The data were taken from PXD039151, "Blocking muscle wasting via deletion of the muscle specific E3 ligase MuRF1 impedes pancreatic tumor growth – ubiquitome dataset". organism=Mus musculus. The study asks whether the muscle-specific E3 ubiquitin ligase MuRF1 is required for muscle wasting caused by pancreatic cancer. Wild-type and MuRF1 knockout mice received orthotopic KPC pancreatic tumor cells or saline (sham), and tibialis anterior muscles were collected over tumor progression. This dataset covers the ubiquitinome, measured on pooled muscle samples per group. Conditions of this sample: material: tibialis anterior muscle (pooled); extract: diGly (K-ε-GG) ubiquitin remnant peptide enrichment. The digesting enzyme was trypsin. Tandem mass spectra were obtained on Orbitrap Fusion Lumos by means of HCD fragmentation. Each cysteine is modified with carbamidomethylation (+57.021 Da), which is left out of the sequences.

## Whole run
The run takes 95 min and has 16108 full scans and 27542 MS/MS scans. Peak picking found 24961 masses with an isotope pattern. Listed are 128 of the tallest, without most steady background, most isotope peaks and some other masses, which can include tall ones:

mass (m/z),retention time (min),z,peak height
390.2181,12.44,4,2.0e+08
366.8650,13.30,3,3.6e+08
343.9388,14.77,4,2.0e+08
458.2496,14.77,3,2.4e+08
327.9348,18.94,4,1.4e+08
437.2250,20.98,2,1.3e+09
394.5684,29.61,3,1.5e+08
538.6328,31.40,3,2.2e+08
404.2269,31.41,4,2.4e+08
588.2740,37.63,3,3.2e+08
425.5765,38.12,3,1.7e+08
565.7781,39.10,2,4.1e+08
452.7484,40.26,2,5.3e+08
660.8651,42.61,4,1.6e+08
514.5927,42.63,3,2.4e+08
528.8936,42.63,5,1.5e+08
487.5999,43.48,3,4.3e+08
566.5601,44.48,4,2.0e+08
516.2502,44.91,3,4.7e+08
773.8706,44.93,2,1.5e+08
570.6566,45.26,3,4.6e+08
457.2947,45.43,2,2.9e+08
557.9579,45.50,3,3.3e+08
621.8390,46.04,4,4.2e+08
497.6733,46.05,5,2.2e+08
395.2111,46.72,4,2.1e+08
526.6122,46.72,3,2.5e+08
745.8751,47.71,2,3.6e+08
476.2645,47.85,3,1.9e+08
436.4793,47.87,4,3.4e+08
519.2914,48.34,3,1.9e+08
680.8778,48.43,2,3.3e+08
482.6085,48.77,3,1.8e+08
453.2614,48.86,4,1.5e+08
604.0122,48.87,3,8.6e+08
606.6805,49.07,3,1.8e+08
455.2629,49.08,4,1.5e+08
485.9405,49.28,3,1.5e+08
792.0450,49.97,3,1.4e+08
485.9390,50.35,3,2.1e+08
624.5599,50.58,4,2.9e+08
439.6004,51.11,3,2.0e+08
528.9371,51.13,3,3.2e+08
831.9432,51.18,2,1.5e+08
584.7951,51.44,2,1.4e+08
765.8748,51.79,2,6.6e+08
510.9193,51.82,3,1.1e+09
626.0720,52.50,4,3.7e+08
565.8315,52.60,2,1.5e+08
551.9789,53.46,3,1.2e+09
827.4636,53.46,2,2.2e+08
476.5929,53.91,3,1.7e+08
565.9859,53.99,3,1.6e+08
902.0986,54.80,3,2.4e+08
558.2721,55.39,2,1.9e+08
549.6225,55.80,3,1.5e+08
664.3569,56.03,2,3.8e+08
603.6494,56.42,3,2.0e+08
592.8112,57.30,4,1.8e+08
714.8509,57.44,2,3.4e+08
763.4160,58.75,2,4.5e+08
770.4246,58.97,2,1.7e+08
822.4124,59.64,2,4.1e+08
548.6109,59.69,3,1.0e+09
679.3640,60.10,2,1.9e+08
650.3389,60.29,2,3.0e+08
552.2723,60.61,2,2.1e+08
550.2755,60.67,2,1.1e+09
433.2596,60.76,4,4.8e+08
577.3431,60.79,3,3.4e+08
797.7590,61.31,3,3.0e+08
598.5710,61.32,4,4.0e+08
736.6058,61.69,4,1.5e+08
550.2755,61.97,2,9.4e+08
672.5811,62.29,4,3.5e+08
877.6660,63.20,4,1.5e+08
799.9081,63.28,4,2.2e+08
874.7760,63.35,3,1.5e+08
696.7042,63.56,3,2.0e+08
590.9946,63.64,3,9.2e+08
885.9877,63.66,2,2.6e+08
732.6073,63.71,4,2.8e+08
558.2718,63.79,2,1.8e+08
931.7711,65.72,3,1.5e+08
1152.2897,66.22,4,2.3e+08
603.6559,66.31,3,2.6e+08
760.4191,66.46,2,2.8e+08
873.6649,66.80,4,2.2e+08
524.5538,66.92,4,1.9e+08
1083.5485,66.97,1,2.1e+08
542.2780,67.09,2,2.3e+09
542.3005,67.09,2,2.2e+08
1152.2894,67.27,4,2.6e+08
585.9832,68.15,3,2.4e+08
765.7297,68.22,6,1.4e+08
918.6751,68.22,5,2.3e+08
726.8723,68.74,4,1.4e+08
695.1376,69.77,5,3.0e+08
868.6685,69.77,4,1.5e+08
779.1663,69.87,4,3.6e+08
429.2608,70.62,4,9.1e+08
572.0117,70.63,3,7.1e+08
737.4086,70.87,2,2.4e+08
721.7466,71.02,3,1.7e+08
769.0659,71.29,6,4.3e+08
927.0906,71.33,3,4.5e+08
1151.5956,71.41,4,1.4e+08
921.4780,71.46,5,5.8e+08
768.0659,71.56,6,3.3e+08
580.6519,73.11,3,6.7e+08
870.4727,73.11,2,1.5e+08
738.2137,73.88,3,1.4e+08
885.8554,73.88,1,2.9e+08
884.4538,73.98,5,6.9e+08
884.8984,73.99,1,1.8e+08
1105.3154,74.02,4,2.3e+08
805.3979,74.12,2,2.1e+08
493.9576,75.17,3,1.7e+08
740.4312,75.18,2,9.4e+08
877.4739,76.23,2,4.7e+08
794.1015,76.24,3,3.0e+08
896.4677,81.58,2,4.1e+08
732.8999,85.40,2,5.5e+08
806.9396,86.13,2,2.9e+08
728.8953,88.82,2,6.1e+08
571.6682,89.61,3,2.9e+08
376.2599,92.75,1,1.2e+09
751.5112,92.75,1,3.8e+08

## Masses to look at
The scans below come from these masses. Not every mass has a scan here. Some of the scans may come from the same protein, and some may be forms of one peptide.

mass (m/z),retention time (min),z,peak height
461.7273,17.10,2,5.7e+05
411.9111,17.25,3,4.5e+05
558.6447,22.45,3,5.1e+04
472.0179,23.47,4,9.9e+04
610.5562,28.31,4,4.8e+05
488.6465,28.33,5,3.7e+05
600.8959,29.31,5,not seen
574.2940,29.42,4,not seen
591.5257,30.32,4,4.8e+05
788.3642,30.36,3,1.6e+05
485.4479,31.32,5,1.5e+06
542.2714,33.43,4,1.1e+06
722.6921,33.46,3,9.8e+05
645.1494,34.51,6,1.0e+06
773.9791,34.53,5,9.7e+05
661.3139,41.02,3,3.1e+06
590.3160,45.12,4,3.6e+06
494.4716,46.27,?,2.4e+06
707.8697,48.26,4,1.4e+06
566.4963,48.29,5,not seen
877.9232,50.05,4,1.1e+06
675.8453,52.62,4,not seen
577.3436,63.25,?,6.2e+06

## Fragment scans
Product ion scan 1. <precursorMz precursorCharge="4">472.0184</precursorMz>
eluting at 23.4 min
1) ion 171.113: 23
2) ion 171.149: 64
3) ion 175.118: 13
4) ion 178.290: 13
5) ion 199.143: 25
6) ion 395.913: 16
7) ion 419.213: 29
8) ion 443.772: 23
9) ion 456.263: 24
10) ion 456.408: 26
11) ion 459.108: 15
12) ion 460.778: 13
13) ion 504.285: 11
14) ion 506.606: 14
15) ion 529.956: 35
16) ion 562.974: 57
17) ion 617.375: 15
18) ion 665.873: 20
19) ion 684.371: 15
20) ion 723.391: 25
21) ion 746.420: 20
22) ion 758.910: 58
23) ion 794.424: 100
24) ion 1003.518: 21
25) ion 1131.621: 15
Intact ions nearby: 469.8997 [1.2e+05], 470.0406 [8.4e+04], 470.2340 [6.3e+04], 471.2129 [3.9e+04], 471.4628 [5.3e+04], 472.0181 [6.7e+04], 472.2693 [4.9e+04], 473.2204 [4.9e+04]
Marked peaks: 175.12 (y1), 504.29 (y3), 617.38 (y4), 746.42 (y5), 1003.52 (y7), 1131.62 (y8), 665.87 (y10 2+), 723.39 (y11 2+), 758.91 (y12 2+), 794.42 (y13 2+), 529.96 (y13 3+), 562.97 (y14 3+), 199.14 (b2), 171.15 (a2), 171.11 (internal VA)
Interpretation: VVVAADKAKEQELK[GG]SR
How sure: firm, 99%
Source protein: Titin (Ttn, A2ASS6)

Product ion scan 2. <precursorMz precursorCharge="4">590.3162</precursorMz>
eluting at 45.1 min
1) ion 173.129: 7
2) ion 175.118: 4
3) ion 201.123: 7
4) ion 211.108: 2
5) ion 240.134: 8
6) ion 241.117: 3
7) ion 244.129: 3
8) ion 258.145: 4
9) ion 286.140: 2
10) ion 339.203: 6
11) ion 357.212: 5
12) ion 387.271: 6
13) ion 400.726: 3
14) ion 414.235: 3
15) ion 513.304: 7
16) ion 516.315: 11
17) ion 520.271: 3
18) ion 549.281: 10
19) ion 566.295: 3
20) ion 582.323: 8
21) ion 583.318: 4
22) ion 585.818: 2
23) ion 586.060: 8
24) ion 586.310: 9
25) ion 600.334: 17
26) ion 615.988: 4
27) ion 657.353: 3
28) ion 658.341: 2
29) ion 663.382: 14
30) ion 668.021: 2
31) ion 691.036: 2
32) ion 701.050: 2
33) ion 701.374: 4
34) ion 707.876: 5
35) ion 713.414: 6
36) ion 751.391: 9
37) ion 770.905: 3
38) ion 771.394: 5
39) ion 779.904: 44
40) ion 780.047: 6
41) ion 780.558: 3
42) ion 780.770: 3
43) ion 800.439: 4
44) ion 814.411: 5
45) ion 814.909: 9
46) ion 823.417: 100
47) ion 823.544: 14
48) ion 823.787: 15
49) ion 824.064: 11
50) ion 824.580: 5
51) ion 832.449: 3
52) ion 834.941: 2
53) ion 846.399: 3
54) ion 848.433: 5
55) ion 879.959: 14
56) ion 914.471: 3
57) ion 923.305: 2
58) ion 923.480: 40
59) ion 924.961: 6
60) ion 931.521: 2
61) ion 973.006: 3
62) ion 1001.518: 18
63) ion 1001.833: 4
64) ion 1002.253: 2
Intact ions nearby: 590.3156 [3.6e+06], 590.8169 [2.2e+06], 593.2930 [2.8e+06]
Marked peaks: 175.12 (y1), 387.27 (y3), 516.32 (y4), 663.38 (y5), 657.35 (y10 2+), 707.88 (y11 2+), 751.39 (y12 2+), 823.42 (y14 2+), 549.28 (y14 3+), 879.96 (y15 2+), 923.48 (y16 2+), 615.99 (y16 3+), 973.01 (y17 2+), 1001.52 (y18 2+), 668.02 (y18 3+), 701.05 (y19 3+), 258.15 (b2), 357.21 (b3), 414.24 (b4), 513.30 (b5), 600.33 (b6), 713.41 (b7), 800.44 (b8), 400.73 (b8 2+), 779.90 (b15 2+), 520.27 (b15 3+), 848.43 (b16 2+), 814.41 (y14-H2O 2+), 814.91 (y14-NH3 2+), 914.47 (y16-H2O 2+), 240.13 (b2-H2O), 241.12 (b2-NH3), 339.20 (b3-H2O), 582.32 (b6-H2O), 583.32 (b6-NH3), 770.91 (b15-H2O 2+), 771.39 (b15-NH3 2+), 585.82 (precursor-H2O 4+), 586.06 (precursor-NH3 4+), 173.13 (internal SI-CO), 201.12 (internal SI), 244.13 (internal GVS), 286.14 (internal EVG), 586.31 (precursor-NH3 4+ M+1)
Interpretation: KEVGVSISGSTVREEHFEVLR
How sure: firm, 99%
Source protein: Titin (Ttn, A2ASS6)

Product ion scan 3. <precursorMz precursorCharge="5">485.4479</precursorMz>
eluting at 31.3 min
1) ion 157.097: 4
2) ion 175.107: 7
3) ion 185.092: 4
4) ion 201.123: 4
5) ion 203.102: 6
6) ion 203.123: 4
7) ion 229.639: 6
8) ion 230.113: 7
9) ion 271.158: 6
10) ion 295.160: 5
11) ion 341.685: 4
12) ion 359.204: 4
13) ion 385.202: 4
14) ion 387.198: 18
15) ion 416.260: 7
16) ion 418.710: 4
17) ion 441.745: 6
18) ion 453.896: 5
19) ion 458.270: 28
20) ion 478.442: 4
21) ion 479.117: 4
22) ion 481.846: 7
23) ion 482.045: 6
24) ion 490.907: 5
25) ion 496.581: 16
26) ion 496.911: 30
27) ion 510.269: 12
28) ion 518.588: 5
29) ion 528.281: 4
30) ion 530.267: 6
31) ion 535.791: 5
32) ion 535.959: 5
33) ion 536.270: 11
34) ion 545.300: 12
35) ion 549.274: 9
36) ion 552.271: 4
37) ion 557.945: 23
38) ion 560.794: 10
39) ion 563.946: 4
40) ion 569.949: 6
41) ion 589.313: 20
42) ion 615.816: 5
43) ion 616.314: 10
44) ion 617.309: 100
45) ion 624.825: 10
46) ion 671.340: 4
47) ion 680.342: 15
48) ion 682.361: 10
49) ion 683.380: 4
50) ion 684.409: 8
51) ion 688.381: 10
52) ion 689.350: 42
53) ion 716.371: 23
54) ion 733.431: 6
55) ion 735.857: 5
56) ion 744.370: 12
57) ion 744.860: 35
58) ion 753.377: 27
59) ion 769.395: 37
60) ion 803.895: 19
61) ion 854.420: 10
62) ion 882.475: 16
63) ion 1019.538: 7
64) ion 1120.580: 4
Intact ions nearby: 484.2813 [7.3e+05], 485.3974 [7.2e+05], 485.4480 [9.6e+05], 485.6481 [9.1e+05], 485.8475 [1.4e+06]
Marked peaks: 416.26 (y3), 545.30 (y4), 682.36 (y5), 341.69 (y5 2+), 769.40 (y6), 385.20 (y6 2+), 882.48 (y7), 441.75 (y7 2+), 1019.54 (y8), 510.27 (y8 2+), 1120.58 (y9), 560.79 (y9 2+), 624.83 (y10 2+), 689.35 (y11 2+), 753.38 (y12 2+), 803.90 (y13 2+), 536.27 (y13 3+), 854.42 (y14 2+), 569.95 (y14 3+), 387.20 (b3), 617.31 (b5), 716.37 (b6), 552.27 (b14 3+), 528.28 (y4-NH3), 615.82 (y10-H2O 2+), 616.31 (y10-NH3 2+), 680.34 (y11-H2O 2+), 744.37 (y12-H2O 2+), 744.86 (y12-NH3 2+), 359.20 (a3), 589.31 (a5), 688.38 (a6), 481.85 (precursor-H2O 5+), 482.05 (precursor-NH3 5+), 175.11 (internal TT-CO), 185.09 (internal TT-H2O), 201.12 (internal VT), 203.10 (internal TT), 230.11 (internal TQ)
Interpretation: TREVMVTTQEQTHISHEQIR
How sure: firm, 99%
Source protein: Titin (Ttn, A2ASS6)

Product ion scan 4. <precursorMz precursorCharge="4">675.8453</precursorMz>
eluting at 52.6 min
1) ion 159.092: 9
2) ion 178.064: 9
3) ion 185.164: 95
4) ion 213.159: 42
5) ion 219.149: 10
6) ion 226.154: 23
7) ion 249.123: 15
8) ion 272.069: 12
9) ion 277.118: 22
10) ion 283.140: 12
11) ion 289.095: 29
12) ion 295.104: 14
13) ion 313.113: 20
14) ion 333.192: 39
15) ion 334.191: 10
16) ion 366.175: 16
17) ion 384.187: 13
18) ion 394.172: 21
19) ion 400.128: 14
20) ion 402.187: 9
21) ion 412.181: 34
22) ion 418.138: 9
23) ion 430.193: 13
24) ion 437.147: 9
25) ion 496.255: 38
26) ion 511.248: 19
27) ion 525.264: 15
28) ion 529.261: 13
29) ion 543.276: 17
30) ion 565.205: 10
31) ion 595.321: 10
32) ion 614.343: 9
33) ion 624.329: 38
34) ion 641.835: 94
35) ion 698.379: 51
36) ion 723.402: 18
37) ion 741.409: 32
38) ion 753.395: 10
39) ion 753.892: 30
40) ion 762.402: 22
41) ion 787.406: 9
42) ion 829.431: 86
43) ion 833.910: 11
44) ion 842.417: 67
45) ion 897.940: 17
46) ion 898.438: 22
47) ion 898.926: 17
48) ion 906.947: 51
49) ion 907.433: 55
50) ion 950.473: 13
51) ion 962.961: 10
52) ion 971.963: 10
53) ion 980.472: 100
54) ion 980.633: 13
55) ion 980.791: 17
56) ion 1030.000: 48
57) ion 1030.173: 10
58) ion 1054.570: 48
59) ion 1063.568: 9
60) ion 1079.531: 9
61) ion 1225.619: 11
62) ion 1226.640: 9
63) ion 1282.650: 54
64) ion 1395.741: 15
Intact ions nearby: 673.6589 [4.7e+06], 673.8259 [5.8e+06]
Marked peaks: 333.19 (y2), 496.26 (y3), 595.32 (y4), 829.43 (y6), 1054.57 (y8), 1225.62 (y10), 1282.65 (y11), 641.84 (y11 2+), 1395.74 (y12), 698.38 (y12 2+), 762.40 (y13 2+), 842.42 (y14 2+), 906.95 (y15 2+), 980.47 (y16 2+), 1030.00 (y17 2+), 1079.53 (y18 2+), 213.16 (b2), 543.28 (b6), 741.41 (b8), 753.89 (y13-NH3 2+), 833.91 (y14-NH3 2+), 897.94 (y15-H2O 2+), 898.44 (y15-NH3 2+), 971.96 (y16-NH3 2+), 525.26 (b6-H2O), 624.33 (b7-H2O), 723.40 (b8-H2O), 185.16 (a2), 226.15 (internal PK), 249.12 (internal FE-CO), 277.12 (internal FE), 289.10 (internal CQ), 400.13 (internal ECQ-H2O), 418.14 (internal ECQ), 437.15 (internal FEC), 565.21 (internal FECQ), 159.09 (imm W)
Interpretation: LVEGGSVVFECQIGGNPKPHVYWK
How sure: firm, 99%
Source protein: Titin (Ttn, A2ASS6)

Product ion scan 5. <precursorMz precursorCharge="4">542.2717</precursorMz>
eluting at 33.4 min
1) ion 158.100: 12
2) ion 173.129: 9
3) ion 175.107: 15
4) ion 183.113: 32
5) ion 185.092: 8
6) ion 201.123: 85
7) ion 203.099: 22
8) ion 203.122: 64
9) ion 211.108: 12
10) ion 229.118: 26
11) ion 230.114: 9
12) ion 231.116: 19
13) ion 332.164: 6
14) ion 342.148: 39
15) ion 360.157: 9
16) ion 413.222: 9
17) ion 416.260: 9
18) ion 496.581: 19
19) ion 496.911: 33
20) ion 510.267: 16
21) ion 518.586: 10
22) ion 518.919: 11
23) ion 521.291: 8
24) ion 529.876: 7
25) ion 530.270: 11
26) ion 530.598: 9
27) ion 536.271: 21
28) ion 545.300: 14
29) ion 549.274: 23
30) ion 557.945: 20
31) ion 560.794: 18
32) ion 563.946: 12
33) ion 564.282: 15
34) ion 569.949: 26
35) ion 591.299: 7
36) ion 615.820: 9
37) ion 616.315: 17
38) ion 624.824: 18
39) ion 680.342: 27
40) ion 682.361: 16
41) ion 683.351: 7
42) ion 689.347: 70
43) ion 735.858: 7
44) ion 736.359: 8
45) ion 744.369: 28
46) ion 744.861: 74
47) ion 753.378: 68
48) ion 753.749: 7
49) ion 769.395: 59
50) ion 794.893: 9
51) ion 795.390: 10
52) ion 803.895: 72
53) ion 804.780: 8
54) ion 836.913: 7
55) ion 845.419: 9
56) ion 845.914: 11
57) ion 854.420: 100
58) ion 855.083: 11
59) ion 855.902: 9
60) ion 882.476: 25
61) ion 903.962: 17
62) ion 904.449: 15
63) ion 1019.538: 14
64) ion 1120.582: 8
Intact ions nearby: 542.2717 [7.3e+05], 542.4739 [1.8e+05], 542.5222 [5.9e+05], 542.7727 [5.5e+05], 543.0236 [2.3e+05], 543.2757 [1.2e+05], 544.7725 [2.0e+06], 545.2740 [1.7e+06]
Relative to scan 3, this peptide measures about 257.15 Da lighter. Recurring here: scan 3's y9 2+, y10 2+, y11 2+, y12 2+, y13 2+, y13 3+, y14 2+ and y14 3+. Shifted by that mass: scan 3's b5 to 360.16 (b3 here).
Marked peaks: 416.26 (y3), 545.30 (y4), 682.36 (y5), 769.40 (y6), 882.48 (y7), 1019.54 (y8), 510.27 (y8 2+), 1120.58 (y9), 560.79 (y9 2+), 624.82 (y10 2+), 689.35 (y11 2+), 753.38 (y12 2+), 803.90 (y13 2+), 536.27 (y13 3+), 854.42 (y14 2+), 569.95 (y14 3+), 903.96 (y15 2+), 229.12 (b2), 360.16 (b3), 615.82 (y10-H2O 2+), 616.32 (y10-NH3 2+), 680.34 (y11-H2O 2+), 744.37 (y12-H2O 2+), 744.86 (y12-NH3 2+), 794.89 (y13-H2O 2+), 795.39 (y13-NH3 2+), 845.42 (y14-H2O 2+), 845.91 (y14-NH3 2+), 211.11 (b2-H2O), 342.15 (b3-H2O), 201.12 (a2), 332.16 (a3), 203.12 (internal VM-CO), 230.11 (internal TQ), 231.12 (internal VM)
Interpretation: EVMVTTQEQTHISHEQIR
How sure: firm, 99%
Source protein: Titin (Ttn, A2ASS6)

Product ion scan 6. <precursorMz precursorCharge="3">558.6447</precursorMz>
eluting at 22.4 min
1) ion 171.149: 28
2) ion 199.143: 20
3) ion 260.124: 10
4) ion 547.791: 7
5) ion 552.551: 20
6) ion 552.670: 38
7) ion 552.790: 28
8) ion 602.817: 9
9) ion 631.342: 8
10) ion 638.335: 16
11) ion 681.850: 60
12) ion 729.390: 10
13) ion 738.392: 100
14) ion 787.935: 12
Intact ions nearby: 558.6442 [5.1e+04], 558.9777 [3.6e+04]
Marked peaks: 602.82 (y9 2+), 638.34 (y10 2+), 681.85 (y11 2+), 738.39 (y12 2+), 199.14 (b2), 729.39 (y12-H2O 2+), 171.15 (a2), 260.12 (internal SAT)
Interpretation: VVISATK[GG]AKEQETR
How sure: fair, 65%
Also possible: VVISATKAK[GG]EQETR, speculative, 25%
The peaks do not settle the modification site.
Source protein: Titin (Ttn, A2ASS6)

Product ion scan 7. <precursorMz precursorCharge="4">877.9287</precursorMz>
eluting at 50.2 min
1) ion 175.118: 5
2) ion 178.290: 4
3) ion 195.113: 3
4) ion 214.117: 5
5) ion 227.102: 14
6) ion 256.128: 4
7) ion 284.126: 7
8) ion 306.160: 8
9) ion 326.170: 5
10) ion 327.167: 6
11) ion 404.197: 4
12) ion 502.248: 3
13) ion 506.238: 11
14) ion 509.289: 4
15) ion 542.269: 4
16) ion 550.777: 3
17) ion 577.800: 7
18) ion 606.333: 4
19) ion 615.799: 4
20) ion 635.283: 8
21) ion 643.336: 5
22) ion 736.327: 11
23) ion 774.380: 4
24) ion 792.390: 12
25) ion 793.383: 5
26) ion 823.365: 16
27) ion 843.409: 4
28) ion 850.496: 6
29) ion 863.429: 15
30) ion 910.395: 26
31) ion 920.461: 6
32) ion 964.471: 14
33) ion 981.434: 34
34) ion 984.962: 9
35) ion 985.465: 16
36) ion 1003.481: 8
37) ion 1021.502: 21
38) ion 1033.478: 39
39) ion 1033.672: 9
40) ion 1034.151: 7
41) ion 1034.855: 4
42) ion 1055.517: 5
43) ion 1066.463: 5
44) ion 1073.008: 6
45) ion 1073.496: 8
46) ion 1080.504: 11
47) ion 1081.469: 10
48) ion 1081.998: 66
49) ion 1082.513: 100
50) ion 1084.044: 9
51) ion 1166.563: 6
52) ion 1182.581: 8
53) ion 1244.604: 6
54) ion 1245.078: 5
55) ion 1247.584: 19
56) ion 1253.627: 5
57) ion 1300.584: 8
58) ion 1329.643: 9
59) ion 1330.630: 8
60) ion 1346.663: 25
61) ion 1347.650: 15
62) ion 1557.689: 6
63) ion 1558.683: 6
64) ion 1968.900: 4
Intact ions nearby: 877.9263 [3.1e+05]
Marked peaks: 175.12 (y1), 306.16 (y2), 506.24 (y4), 635.28 (y5), 736.33 (y6), 823.37 (y7), 910.40 (y8), 981.43 (y9), 1080.50 (y10), 1300.58 (y12), 1557.69 (y14), 843.41 (y15 2+), 1968.90 (y17), 984.96 (y17 2+), 1033.48 (y18 2+), 1082.00 (y19 2+), 1244.60 (y22 2+), 792.39 (b7), 863.43 (b8), 964.47 (b9), 1021.50 (b10), 1247.58 (b12), 1346.66 (b13), 1073.01 (y19-H2O 2+), 1073.50 (y19-NH3 2+), 643.34 (b6-H2O), 774.38 (b7-H2O), 1003.48 (b10-H2O), 502.25 (b10-H2O 2+), 550.78 (b11-H2O 2+), 1329.64 (b13-NH3), 195.11 (internal PP), 227.10 (internal PE), 256.13 (internal TGP), 284.13 (internal GPE), 326.17 (internal PEV), 327.17 (internal ATGP), 509.29 (internal PPWK), 985.47 (y17 2+ M+1), 1558.68 (y14 M+1)
Interpretation: KTQTTTMATGPEVPPPWKQEGYVASSTEAEMR
How sure: good, 90%
Source protein: Titin (Ttn, A2ASS6)

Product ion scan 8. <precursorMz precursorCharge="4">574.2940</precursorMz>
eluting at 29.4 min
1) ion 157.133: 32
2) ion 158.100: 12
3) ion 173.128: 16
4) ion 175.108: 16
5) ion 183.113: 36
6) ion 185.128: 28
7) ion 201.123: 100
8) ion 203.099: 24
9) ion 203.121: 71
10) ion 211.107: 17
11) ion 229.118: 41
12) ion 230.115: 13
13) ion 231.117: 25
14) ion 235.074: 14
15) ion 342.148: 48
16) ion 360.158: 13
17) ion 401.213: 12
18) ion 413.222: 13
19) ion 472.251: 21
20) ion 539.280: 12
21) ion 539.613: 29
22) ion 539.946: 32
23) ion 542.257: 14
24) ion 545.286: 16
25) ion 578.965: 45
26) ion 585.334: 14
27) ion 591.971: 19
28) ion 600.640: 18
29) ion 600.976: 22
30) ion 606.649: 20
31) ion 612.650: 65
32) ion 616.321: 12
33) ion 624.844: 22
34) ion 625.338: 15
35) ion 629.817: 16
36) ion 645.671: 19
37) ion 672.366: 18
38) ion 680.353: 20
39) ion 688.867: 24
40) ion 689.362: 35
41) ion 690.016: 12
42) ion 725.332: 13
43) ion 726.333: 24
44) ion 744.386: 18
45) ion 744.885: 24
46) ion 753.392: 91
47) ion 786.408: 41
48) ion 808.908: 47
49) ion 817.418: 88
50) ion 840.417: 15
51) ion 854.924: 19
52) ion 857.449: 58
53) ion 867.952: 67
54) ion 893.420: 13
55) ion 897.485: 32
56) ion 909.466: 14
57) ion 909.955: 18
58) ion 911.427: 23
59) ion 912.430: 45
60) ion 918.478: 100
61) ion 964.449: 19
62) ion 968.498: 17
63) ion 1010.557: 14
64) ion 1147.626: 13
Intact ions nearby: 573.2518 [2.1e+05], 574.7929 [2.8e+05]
Relative to scan 5, the neutral mass is about 128.09 Da heavier. Recurring here: scan 5's b2 and b3. Shifted by that mass, divided by the ion's charge: that scan's y6 to 897.49 (y7 here), y7 to 1010.56 (y8 here), y8 to 1147.63 (y9 here), y9 2+ to 624.84 (y10 2+ here), y10 2+ to 688.87 (y11 2+ here).
Marked peaks: 897.49 (y7), 1010.56 (y8), 1147.63 (y9), 624.84 (y10 2+), 688.87 (y11 2+), 753.39 (y12 2+), 817.42 (y13 2+), 545.29 (y13 3+), 867.95 (y14 2+), 578.97 (y14 3+), 918.48 (y15 2+), 612.65 (y15 3+), 645.67 (y16 3+), 689.36 (y17 3+), 229.12 (b2), 360.16 (b3), 616.32 (y10-NH3 2+), 680.35 (y11-NH3 2+), 744.39 (y12-H2O 2+), 744.89 (y12-NH3 2+), 808.91 (y13-NH3 2+), 909.47 (y15-H2O 2+), 909.96 (y15-NH3 2+), 211.11 (b2-H2O), 342.15 (b3-H2O), 542.26 (b5-H2O), 201.12 (a2), 203.12 (internal VM-CO), 230.12 (internal TQ), 231.12 (internal VM)
Interpretation: EVMVTTQEQTHISHEQIRK
How sure: firm, 99%
Source protein: Titin (Ttn, A2ASS6)

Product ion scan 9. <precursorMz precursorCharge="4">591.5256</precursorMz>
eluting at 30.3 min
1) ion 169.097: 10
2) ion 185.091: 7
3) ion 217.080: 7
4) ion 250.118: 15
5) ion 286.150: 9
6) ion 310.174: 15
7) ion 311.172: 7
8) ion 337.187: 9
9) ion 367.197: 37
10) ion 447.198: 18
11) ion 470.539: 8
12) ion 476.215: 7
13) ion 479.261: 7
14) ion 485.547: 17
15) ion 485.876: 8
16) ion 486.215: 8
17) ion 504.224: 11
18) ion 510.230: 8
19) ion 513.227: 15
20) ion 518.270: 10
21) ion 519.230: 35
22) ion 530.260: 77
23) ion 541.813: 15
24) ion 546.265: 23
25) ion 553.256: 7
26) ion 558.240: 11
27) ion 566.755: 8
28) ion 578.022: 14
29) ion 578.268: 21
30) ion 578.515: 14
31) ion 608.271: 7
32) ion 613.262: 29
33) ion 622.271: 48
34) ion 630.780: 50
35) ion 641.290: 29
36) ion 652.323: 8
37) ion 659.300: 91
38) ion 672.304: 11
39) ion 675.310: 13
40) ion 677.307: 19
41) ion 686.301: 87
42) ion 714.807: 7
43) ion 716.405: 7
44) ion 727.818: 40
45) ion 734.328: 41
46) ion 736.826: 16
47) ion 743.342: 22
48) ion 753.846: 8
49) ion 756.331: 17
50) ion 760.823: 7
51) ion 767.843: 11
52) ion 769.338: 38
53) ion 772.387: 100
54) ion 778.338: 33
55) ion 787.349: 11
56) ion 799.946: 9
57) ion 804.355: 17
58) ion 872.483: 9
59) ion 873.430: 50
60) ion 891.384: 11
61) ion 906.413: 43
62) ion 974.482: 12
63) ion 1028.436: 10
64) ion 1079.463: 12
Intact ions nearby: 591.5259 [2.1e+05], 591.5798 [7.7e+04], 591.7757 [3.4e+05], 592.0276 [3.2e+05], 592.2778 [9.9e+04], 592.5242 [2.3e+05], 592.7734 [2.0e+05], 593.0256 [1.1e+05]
Marked peaks: 310.17 (y2), 367.20 (y3), 530.26 (y4), 659.30 (y5), 772.39 (y6), 873.43 (y7), 974.48 (y8), 513.23 (y4-NH3), 641.29 (y5-H2O), 447.20 (b4-H2O), 546.27 (b5-H2O), 675.31 (b6-H2O), 804.36 (b7-H2O), 891.38 (b8-H2O), 1028.44 (b9-H2O), 558.24 (b10-H2O 2+), 622.27 (b11-H2O 2+), 686.30 (b12-H2O 2+), 736.83 (b13-H2O 2+), 787.35 (b14-H2O 2+), 217.08 (internal ES)
Interpretation: EPTHVEESHSQQTTLEYGYK
How sure: good, 90%
Source protein: Titin (Ttn, A2ASS6)

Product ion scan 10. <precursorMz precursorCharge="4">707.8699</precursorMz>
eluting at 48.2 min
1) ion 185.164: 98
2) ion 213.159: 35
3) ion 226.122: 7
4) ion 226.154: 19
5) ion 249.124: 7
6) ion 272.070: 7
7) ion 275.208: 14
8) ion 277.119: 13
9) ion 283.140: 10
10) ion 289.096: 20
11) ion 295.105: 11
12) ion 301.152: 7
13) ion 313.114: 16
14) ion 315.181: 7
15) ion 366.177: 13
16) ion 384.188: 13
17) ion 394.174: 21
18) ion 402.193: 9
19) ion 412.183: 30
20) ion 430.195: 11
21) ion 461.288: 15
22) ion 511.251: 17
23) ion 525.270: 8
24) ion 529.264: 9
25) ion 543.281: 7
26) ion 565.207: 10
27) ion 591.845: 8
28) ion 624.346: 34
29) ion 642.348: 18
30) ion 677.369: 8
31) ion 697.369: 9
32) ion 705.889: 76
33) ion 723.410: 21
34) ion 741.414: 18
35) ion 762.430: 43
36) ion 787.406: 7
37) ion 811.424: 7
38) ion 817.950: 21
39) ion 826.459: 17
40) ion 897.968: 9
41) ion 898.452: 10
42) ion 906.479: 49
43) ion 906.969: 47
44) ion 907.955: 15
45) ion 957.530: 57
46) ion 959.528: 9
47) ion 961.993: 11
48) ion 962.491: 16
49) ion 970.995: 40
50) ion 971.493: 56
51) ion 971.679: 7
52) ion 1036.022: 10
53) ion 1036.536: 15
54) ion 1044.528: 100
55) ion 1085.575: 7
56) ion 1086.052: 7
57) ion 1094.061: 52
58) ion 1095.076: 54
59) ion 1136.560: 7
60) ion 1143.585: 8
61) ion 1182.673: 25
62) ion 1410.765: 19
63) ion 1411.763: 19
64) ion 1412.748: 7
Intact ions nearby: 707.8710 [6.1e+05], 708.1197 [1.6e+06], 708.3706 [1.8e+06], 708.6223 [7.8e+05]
Relative to scan 4, this peptide measures about 128.10 Da heavier. Shared peaks include that scan's b2, b6 and b8. Moved by the same mass: that scan's y2 to 461.29 (y3 here), y3 to 624.35 (y4 here), y4 to 723.41 (y5 here), y6 to 957.53 (y7 here), y8 to 1182.67 (y9 here).
Marked peaks: 275.21 (y2), 461.29 (y3), 624.35 (y4), 723.41 (y5), 957.53 (y7), 1182.67 (y9), 591.85 (y9 2+), 677.37 (y11 2+), 1410.77 (y12), 705.89 (y12 2+), 762.43 (y13 2+), 826.46 (y14 2+), 906.48 (y15 2+), 971.00 (y16 2+), 1044.53 (y17 2+), 1094.06 (y18 2+), 1143.59 (y19 2+), 213.16 (b2), 543.28 (b6), 642.35 (b7), 741.41 (b8), 697.37 (y12-NH3 2+), 817.95 (y14-NH3 2+), 897.97 (y15-NH3 2+), 961.99 (y16-H2O 2+), 962.49 (y16-NH3 2+), 1036.02 (y17-NH3 2+), 525.27 (b6-H2O), 185.16 (a2), 226.15 (internal PK), 249.12 (internal FE-CO), 277.12 (internal FE), 289.10 (internal CQ), 301.15 (internal GGSV), 315.18 (internal WK), 565.21 (internal FECQ), 811.42 (internal PHVYWK), 971.49 (y16 2+ M+1), 1411.76 (y12 M+1)
Interpretation: LVEGGSVVFECQIGGNPKPHVYWKK
How sure: firm, 99%
Source protein: Titin (Ttn, A2ASS6)

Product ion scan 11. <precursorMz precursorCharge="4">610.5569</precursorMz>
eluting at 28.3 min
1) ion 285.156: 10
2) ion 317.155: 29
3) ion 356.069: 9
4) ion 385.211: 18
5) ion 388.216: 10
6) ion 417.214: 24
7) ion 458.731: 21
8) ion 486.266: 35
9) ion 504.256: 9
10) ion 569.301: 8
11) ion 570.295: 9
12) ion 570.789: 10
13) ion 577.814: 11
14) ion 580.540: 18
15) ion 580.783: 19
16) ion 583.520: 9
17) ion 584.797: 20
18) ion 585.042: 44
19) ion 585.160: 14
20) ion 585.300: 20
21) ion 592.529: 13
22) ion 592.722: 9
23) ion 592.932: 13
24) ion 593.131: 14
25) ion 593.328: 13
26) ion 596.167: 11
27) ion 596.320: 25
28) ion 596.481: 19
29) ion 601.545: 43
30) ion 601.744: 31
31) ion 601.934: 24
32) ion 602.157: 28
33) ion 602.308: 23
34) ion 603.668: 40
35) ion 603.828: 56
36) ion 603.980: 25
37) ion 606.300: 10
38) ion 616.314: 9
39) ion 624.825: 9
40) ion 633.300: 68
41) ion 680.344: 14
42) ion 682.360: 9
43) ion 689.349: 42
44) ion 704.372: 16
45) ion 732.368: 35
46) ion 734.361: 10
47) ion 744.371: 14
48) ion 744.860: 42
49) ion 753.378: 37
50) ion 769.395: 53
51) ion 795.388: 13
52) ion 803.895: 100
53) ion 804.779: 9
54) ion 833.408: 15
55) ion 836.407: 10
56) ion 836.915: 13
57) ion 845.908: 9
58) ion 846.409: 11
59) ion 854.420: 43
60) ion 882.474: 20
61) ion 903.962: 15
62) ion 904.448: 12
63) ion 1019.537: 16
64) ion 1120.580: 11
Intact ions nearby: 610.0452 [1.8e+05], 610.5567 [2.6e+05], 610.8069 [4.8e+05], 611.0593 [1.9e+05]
Compared with scan 3, this peptide measures about 16.00 Da heavier. The peaks in common include scan 3's y7, y8, y9, y10 2+, y11 2+, y12 2+, y13 2+ and y14 2+. Moved by the same mass: scan 3's b5 to 633.30, b6 to 732.37.
Marked peaks: 682.36 (y5), 769.40 (y6), 882.47 (y7), 1019.54 (y8), 1120.58 (y9), 624.83 (y10 2+), 689.35 (y11 2+), 753.38 (y12 2+), 803.90 (y13 2+), 854.42 (y14 2+), 903.96 (y15 2+), 486.27 (b4), 633.30 (b5), 317.16 (b5 2+), 732.37 (b6), 833.41 (b7), 417.21 (b7 2+), 616.31 (y10-NH3 2+), 680.34 (y11-H2O 2+), 744.37 (y12-H2O 2+), 744.86 (y12-NH3 2+), 795.39 (y13-NH3 2+), 845.91 (y14-NH3 2+), 569.30 (b5-CH4SO), 458.73 (b8-H2O 2+), 704.37 (a6), 606.30 (precursor-NH3 4+), 846.41 (y14-NH3 2+ M+1)
Interpretation: TREVM[Oxidation]VTTQEQTHISHEQIR
How sure: firm, 99%
Source protein: Titin (Ttn, A2ASS6)

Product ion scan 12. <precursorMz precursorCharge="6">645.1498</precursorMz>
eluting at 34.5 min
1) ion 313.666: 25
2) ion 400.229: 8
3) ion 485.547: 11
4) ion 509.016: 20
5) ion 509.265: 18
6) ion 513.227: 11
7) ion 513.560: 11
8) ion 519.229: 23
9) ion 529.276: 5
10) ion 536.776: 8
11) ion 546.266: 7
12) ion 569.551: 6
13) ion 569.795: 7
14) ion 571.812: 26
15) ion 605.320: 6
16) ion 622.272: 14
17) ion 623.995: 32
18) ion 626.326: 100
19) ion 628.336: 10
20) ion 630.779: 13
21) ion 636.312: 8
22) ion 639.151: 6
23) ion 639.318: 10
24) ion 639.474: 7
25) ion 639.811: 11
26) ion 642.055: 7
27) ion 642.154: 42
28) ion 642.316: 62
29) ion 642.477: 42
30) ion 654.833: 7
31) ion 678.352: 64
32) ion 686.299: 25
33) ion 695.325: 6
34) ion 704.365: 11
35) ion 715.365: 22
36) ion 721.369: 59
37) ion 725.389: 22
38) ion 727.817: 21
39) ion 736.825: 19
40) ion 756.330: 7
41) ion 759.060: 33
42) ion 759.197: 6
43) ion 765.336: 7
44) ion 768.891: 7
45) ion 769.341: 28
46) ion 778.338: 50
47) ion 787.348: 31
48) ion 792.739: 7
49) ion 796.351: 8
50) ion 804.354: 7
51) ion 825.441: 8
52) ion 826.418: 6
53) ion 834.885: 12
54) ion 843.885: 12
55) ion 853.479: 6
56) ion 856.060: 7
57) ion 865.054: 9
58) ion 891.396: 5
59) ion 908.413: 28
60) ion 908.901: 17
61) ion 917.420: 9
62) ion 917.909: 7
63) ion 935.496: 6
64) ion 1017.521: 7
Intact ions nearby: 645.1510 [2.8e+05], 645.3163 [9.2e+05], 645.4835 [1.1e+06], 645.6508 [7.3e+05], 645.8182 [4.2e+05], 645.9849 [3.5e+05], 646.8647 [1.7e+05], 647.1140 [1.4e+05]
Marked peaks: 400.23 (y3), 529.28 (y4), 626.33 (y5), 313.67 (y5 2+), 725.39 (y6), 853.48 (y7), 571.81 (y10 2+), 825.44 (y14 2+), 935.50 (y16 2+), 624.00 (y16 3+), 678.35 (y17 3+), 721.37 (y18 3+), 759.06 (y19 3+), 792.74 (y20 3+), 826.42 (y21 3+), 796.35 (b14 2+), 917.42 (b16 2+), 546.27 (b5-H2O), 804.35 (b7-H2O), 891.40 (b8-H2O), 622.27 (b11-H2O 2+), 686.30 (b12-H2O 2+), 736.83 (b13-H2O 2+), 787.35 (b14-H2O 2+), 843.89 (b15-H2O 2+), 908.41 (b16-H2O 2+), 908.90 (b16-NH3 2+), 642.15 (precursor-H2O 6+), 642.32 (precursor-NH3 6+)
Interpretation: EPTHVEESHSQQTTLEYGYKEHISTTKVPEQPR
How sure: good, 90%
Source protein: Titin (Ttn, A2ASS6)

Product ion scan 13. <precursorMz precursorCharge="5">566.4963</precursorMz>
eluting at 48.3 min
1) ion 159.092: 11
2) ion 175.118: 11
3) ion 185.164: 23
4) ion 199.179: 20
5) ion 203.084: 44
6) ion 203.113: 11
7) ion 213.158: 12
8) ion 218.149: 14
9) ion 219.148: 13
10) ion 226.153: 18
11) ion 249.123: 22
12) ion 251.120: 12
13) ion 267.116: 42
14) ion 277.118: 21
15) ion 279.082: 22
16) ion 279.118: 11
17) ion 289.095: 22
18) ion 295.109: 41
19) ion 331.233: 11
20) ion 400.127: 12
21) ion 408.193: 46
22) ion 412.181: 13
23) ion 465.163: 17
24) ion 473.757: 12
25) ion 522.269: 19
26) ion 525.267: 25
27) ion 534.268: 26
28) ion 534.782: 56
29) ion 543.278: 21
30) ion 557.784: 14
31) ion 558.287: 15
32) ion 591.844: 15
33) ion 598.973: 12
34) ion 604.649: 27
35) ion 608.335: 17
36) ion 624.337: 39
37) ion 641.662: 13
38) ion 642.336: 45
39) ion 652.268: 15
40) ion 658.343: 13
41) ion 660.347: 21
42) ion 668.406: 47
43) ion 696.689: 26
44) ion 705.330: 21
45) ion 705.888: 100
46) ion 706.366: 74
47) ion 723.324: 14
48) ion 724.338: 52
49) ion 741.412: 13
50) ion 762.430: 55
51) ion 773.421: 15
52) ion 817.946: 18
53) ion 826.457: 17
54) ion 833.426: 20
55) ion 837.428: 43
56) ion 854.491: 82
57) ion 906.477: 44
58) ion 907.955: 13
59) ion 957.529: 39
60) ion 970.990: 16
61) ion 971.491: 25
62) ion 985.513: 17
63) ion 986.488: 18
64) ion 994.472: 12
The same neutral mass as scan 10, in a different charge state and at about the same time. The peaks in common include scan 10's b8, y7, y9 2+, y12 2+, y13 2+, y14 2+, y15 2+ and y16 2+.
Marked peaks: 957.53 (y7), 591.84 (y9 2+), 705.89 (y12 2+), 762.43 (y13 2+), 826.46 (y14 2+), 906.48 (y15 2+), 604.65 (y15 3+), 970.99 (y16 2+), 696.69 (y17 3+), 213.16 (b2), 543.28 (b6), 642.34 (b7), 741.41 (b8), 817.95 (y14-NH3 2+), 525.27 (b6-H2O), 624.34 (b7-H2O), 185.16 (a2), 159.09 (imm W), 971.49 (y16 2+ M+1)
Interpretation: LVEGGSVVFECQIGGNPKPHVYWKK
How sure: good, 90%
Source protein: Titin (Ttn, A2ASS6)
Probable co-eluting peptide: M[Oxidation]MWSLHIAK, charge 2, m/z 566.78; its peaks: 218.15 (y2), 279.08 (b2), 331.23 (y3), 465.16 (b3), 668.41 (y6), 854.49 (y7)

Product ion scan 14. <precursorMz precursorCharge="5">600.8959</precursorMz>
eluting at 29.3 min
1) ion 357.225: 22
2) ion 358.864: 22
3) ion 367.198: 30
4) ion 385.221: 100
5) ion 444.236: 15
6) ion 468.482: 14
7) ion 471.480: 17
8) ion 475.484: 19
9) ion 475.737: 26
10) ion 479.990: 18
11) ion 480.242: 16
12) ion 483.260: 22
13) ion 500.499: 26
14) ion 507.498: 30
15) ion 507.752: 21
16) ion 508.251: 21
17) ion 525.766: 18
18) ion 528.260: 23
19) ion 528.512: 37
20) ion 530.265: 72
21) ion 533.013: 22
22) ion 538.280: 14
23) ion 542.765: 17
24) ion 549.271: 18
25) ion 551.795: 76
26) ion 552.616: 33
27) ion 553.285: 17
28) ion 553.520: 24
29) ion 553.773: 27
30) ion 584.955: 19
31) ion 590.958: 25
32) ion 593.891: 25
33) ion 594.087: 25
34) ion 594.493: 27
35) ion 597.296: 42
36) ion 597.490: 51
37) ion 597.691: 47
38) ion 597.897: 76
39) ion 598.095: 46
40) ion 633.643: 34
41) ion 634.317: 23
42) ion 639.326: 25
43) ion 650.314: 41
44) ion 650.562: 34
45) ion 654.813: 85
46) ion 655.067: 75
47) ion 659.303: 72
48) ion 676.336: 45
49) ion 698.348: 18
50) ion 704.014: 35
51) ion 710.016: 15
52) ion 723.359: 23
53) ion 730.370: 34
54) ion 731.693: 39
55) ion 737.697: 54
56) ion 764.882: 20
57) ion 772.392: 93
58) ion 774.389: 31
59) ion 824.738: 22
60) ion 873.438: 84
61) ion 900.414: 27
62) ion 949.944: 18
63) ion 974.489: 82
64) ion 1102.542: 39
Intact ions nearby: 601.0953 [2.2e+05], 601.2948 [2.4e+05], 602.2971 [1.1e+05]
Compared with scan 9, this peptide measures about 637.37 Da heavier. Shared peaks include that scan's y3, y4, y5, y6, y7 and y8.
Marked peaks: 367.20 (y3), 530.27 (y4), 659.30 (y5), 772.39 (y6), 873.44 (y7), 974.49 (y8), 1102.54 (y9), 900.41 (y15 2+), 949.94 (y16 2+), 385.22 (b3), 483.26 (b8 2+), 551.80 (b9 2+), 444.24 (b11 3+), 730.37 (b12 2+), 590.96 (b15 3+), 633.64 (b16 3+), 676.34 (b17 3+), 710.02 (b18 3+), 542.77 (y9-H2O 2+), 650.31 (y11-H2O 2+), 764.88 (b13-H2O 2+), 357.23 (a3), 597.30 (precursor-H2O 5+), 597.49 (precursor-NH3 5+), 597.69 (precursor-NH3 5+ M+1), 597.90 (precursor-NH3 5+ M+2), 598.10 (precursor-NH3 5+ M+3)
Interpretation: VREPREPTHVEESHSQQTTLEYGYK
How sure: firm, 99%
Source protein: Titin (Ttn, A2ASS6)

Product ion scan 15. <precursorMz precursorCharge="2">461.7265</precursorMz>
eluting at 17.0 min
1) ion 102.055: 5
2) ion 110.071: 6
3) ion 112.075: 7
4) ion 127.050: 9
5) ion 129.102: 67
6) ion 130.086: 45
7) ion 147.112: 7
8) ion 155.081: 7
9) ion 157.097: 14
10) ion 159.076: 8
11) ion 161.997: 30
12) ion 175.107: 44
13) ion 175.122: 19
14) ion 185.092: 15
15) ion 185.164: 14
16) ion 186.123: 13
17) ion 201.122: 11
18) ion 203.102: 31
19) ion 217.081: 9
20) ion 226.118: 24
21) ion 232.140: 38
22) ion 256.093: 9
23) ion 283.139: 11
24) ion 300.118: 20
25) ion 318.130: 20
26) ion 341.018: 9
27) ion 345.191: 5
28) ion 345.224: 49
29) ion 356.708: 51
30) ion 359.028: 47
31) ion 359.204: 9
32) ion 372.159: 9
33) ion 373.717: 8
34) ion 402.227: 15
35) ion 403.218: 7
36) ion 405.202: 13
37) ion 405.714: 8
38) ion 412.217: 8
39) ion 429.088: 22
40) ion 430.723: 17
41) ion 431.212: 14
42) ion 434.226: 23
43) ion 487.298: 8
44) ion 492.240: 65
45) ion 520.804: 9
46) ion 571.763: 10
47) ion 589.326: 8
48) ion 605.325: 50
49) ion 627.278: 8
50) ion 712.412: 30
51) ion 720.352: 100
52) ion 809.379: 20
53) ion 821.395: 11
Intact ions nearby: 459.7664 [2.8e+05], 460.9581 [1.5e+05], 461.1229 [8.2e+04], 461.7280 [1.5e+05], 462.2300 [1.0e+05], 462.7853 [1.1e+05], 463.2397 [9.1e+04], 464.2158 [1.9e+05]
Marked peaks: 175.12 (y1), 405.20 (y3), 492.24 (y4), 605.33 (y5), 720.35 (y6), 821.40 (y7), 203.10 (b2), 318.13 (b3), 431.21 (b4), 185.09 (b2-H2O), 300.12 (b3-H2O), 175.11 (a2), 403.22 (a4), 102.06 (imm E)
Interpretation: TTDISTER
How sure: firm, 99%
Source protein: Titin (Ttn, A2ASS6)

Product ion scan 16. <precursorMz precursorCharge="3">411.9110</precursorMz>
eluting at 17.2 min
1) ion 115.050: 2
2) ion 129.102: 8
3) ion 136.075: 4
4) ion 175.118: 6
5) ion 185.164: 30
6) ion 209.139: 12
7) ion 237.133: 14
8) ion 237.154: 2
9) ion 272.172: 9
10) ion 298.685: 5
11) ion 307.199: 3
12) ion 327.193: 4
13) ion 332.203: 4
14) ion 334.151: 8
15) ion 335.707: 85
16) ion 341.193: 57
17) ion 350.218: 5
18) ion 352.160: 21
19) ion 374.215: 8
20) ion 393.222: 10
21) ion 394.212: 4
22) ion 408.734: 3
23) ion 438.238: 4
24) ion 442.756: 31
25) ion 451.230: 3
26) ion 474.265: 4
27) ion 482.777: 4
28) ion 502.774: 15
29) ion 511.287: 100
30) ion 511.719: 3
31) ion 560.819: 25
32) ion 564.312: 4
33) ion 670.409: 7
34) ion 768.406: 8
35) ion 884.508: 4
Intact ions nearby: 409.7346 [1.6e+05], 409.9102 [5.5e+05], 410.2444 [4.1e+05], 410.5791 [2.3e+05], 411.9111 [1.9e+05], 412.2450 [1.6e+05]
Marked peaks: 175.12 (y1), 272.17 (y2), 670.41 (y4), 335.71 (y4 2+), 393.22 (y5 2+), 884.51 (y6), 442.76 (y6 2+), 511.29 (y7 2+), 341.19 (y7 3+), 560.82 (y8 2+), 374.22 (y8 3+), 350.22 (b3), 564.31 (b5), 327.19 (y4-NH3 2+), 768.41 (y5-NH3), 502.77 (y7-NH3 2+), 185.16 (a2), 209.14 (internal VH-CO), 237.13 (internal VH), 352.16 (internal HVD), 451.23 (internal VHVD)
Interpretation: LVHVDK[GG]RPR
How sure: firm, 99%
Source protein: Titin (Ttn, A2ASS6)

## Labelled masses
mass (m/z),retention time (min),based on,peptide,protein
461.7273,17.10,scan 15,TTDISTER,Ttn
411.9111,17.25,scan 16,LVHVDK[GG]RPR,Ttn
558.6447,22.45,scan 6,VVISATK[GG]AKEQETR (site uncertain),Ttn
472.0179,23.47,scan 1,VVVAADKAKEQELK[GG]SR,Ttn
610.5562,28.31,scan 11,TREVM[Oxidation]VTTQEQTHISHEQIR,Ttn
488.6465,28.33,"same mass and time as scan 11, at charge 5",TREVM[Oxidation]VTTQEQTHISHEQIR,Ttn
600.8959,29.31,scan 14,VREPREPTHVEESHSQQTTLEYGYK,Ttn
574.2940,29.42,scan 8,EVMVTTQEQTHISHEQIRK,Ttn
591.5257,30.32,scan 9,EPTHVEESHSQQTTLEYGYK,Ttn
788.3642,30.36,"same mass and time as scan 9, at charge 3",EPTHVEESHSQQTTLEYGYK,Ttn
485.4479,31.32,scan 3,TREVMVTTQEQTHISHEQIR,Ttn
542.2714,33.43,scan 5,EVMVTTQEQTHISHEQIR,Ttn
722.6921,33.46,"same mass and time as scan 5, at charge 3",EVMVTTQEQTHISHEQIR,Ttn
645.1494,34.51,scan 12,EPTHVEESHSQQTTLEYGYKEHISTTKVPEQPR,Ttn
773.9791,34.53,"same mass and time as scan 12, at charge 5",EPTHVEESHSQQTTLEYGYKEHISTTKVPEQPR,Ttn
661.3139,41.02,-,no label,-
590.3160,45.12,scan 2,KEVGVSISGSTVREEHFEVLR,Ttn
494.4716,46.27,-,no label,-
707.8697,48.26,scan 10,LVEGGSVVFECQIGGNPKPHVYWKK,Ttn
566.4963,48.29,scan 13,LVEGGSVVFECQIGGNPKPHVYWKK,Ttn
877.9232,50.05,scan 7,KTQTTTMATGPEVPPPWKQEGYVASSTEAEMR,Ttn
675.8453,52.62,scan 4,LVEGGSVVFECQIGGNPKPHVYWK,Ttn
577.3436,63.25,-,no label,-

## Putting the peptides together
- Scans 1, 2, 3, 4, 5, 6, 7, 8, 9, 10, 11, 12, 13, 14, 15 and 16: 14 peptides of Titin (Ttn, A2ASS6). These scans cover residues 328-359, 478-514, 524-537, 715-752, 795-811, 903-923 and 1095-1119 of its 35213 residues.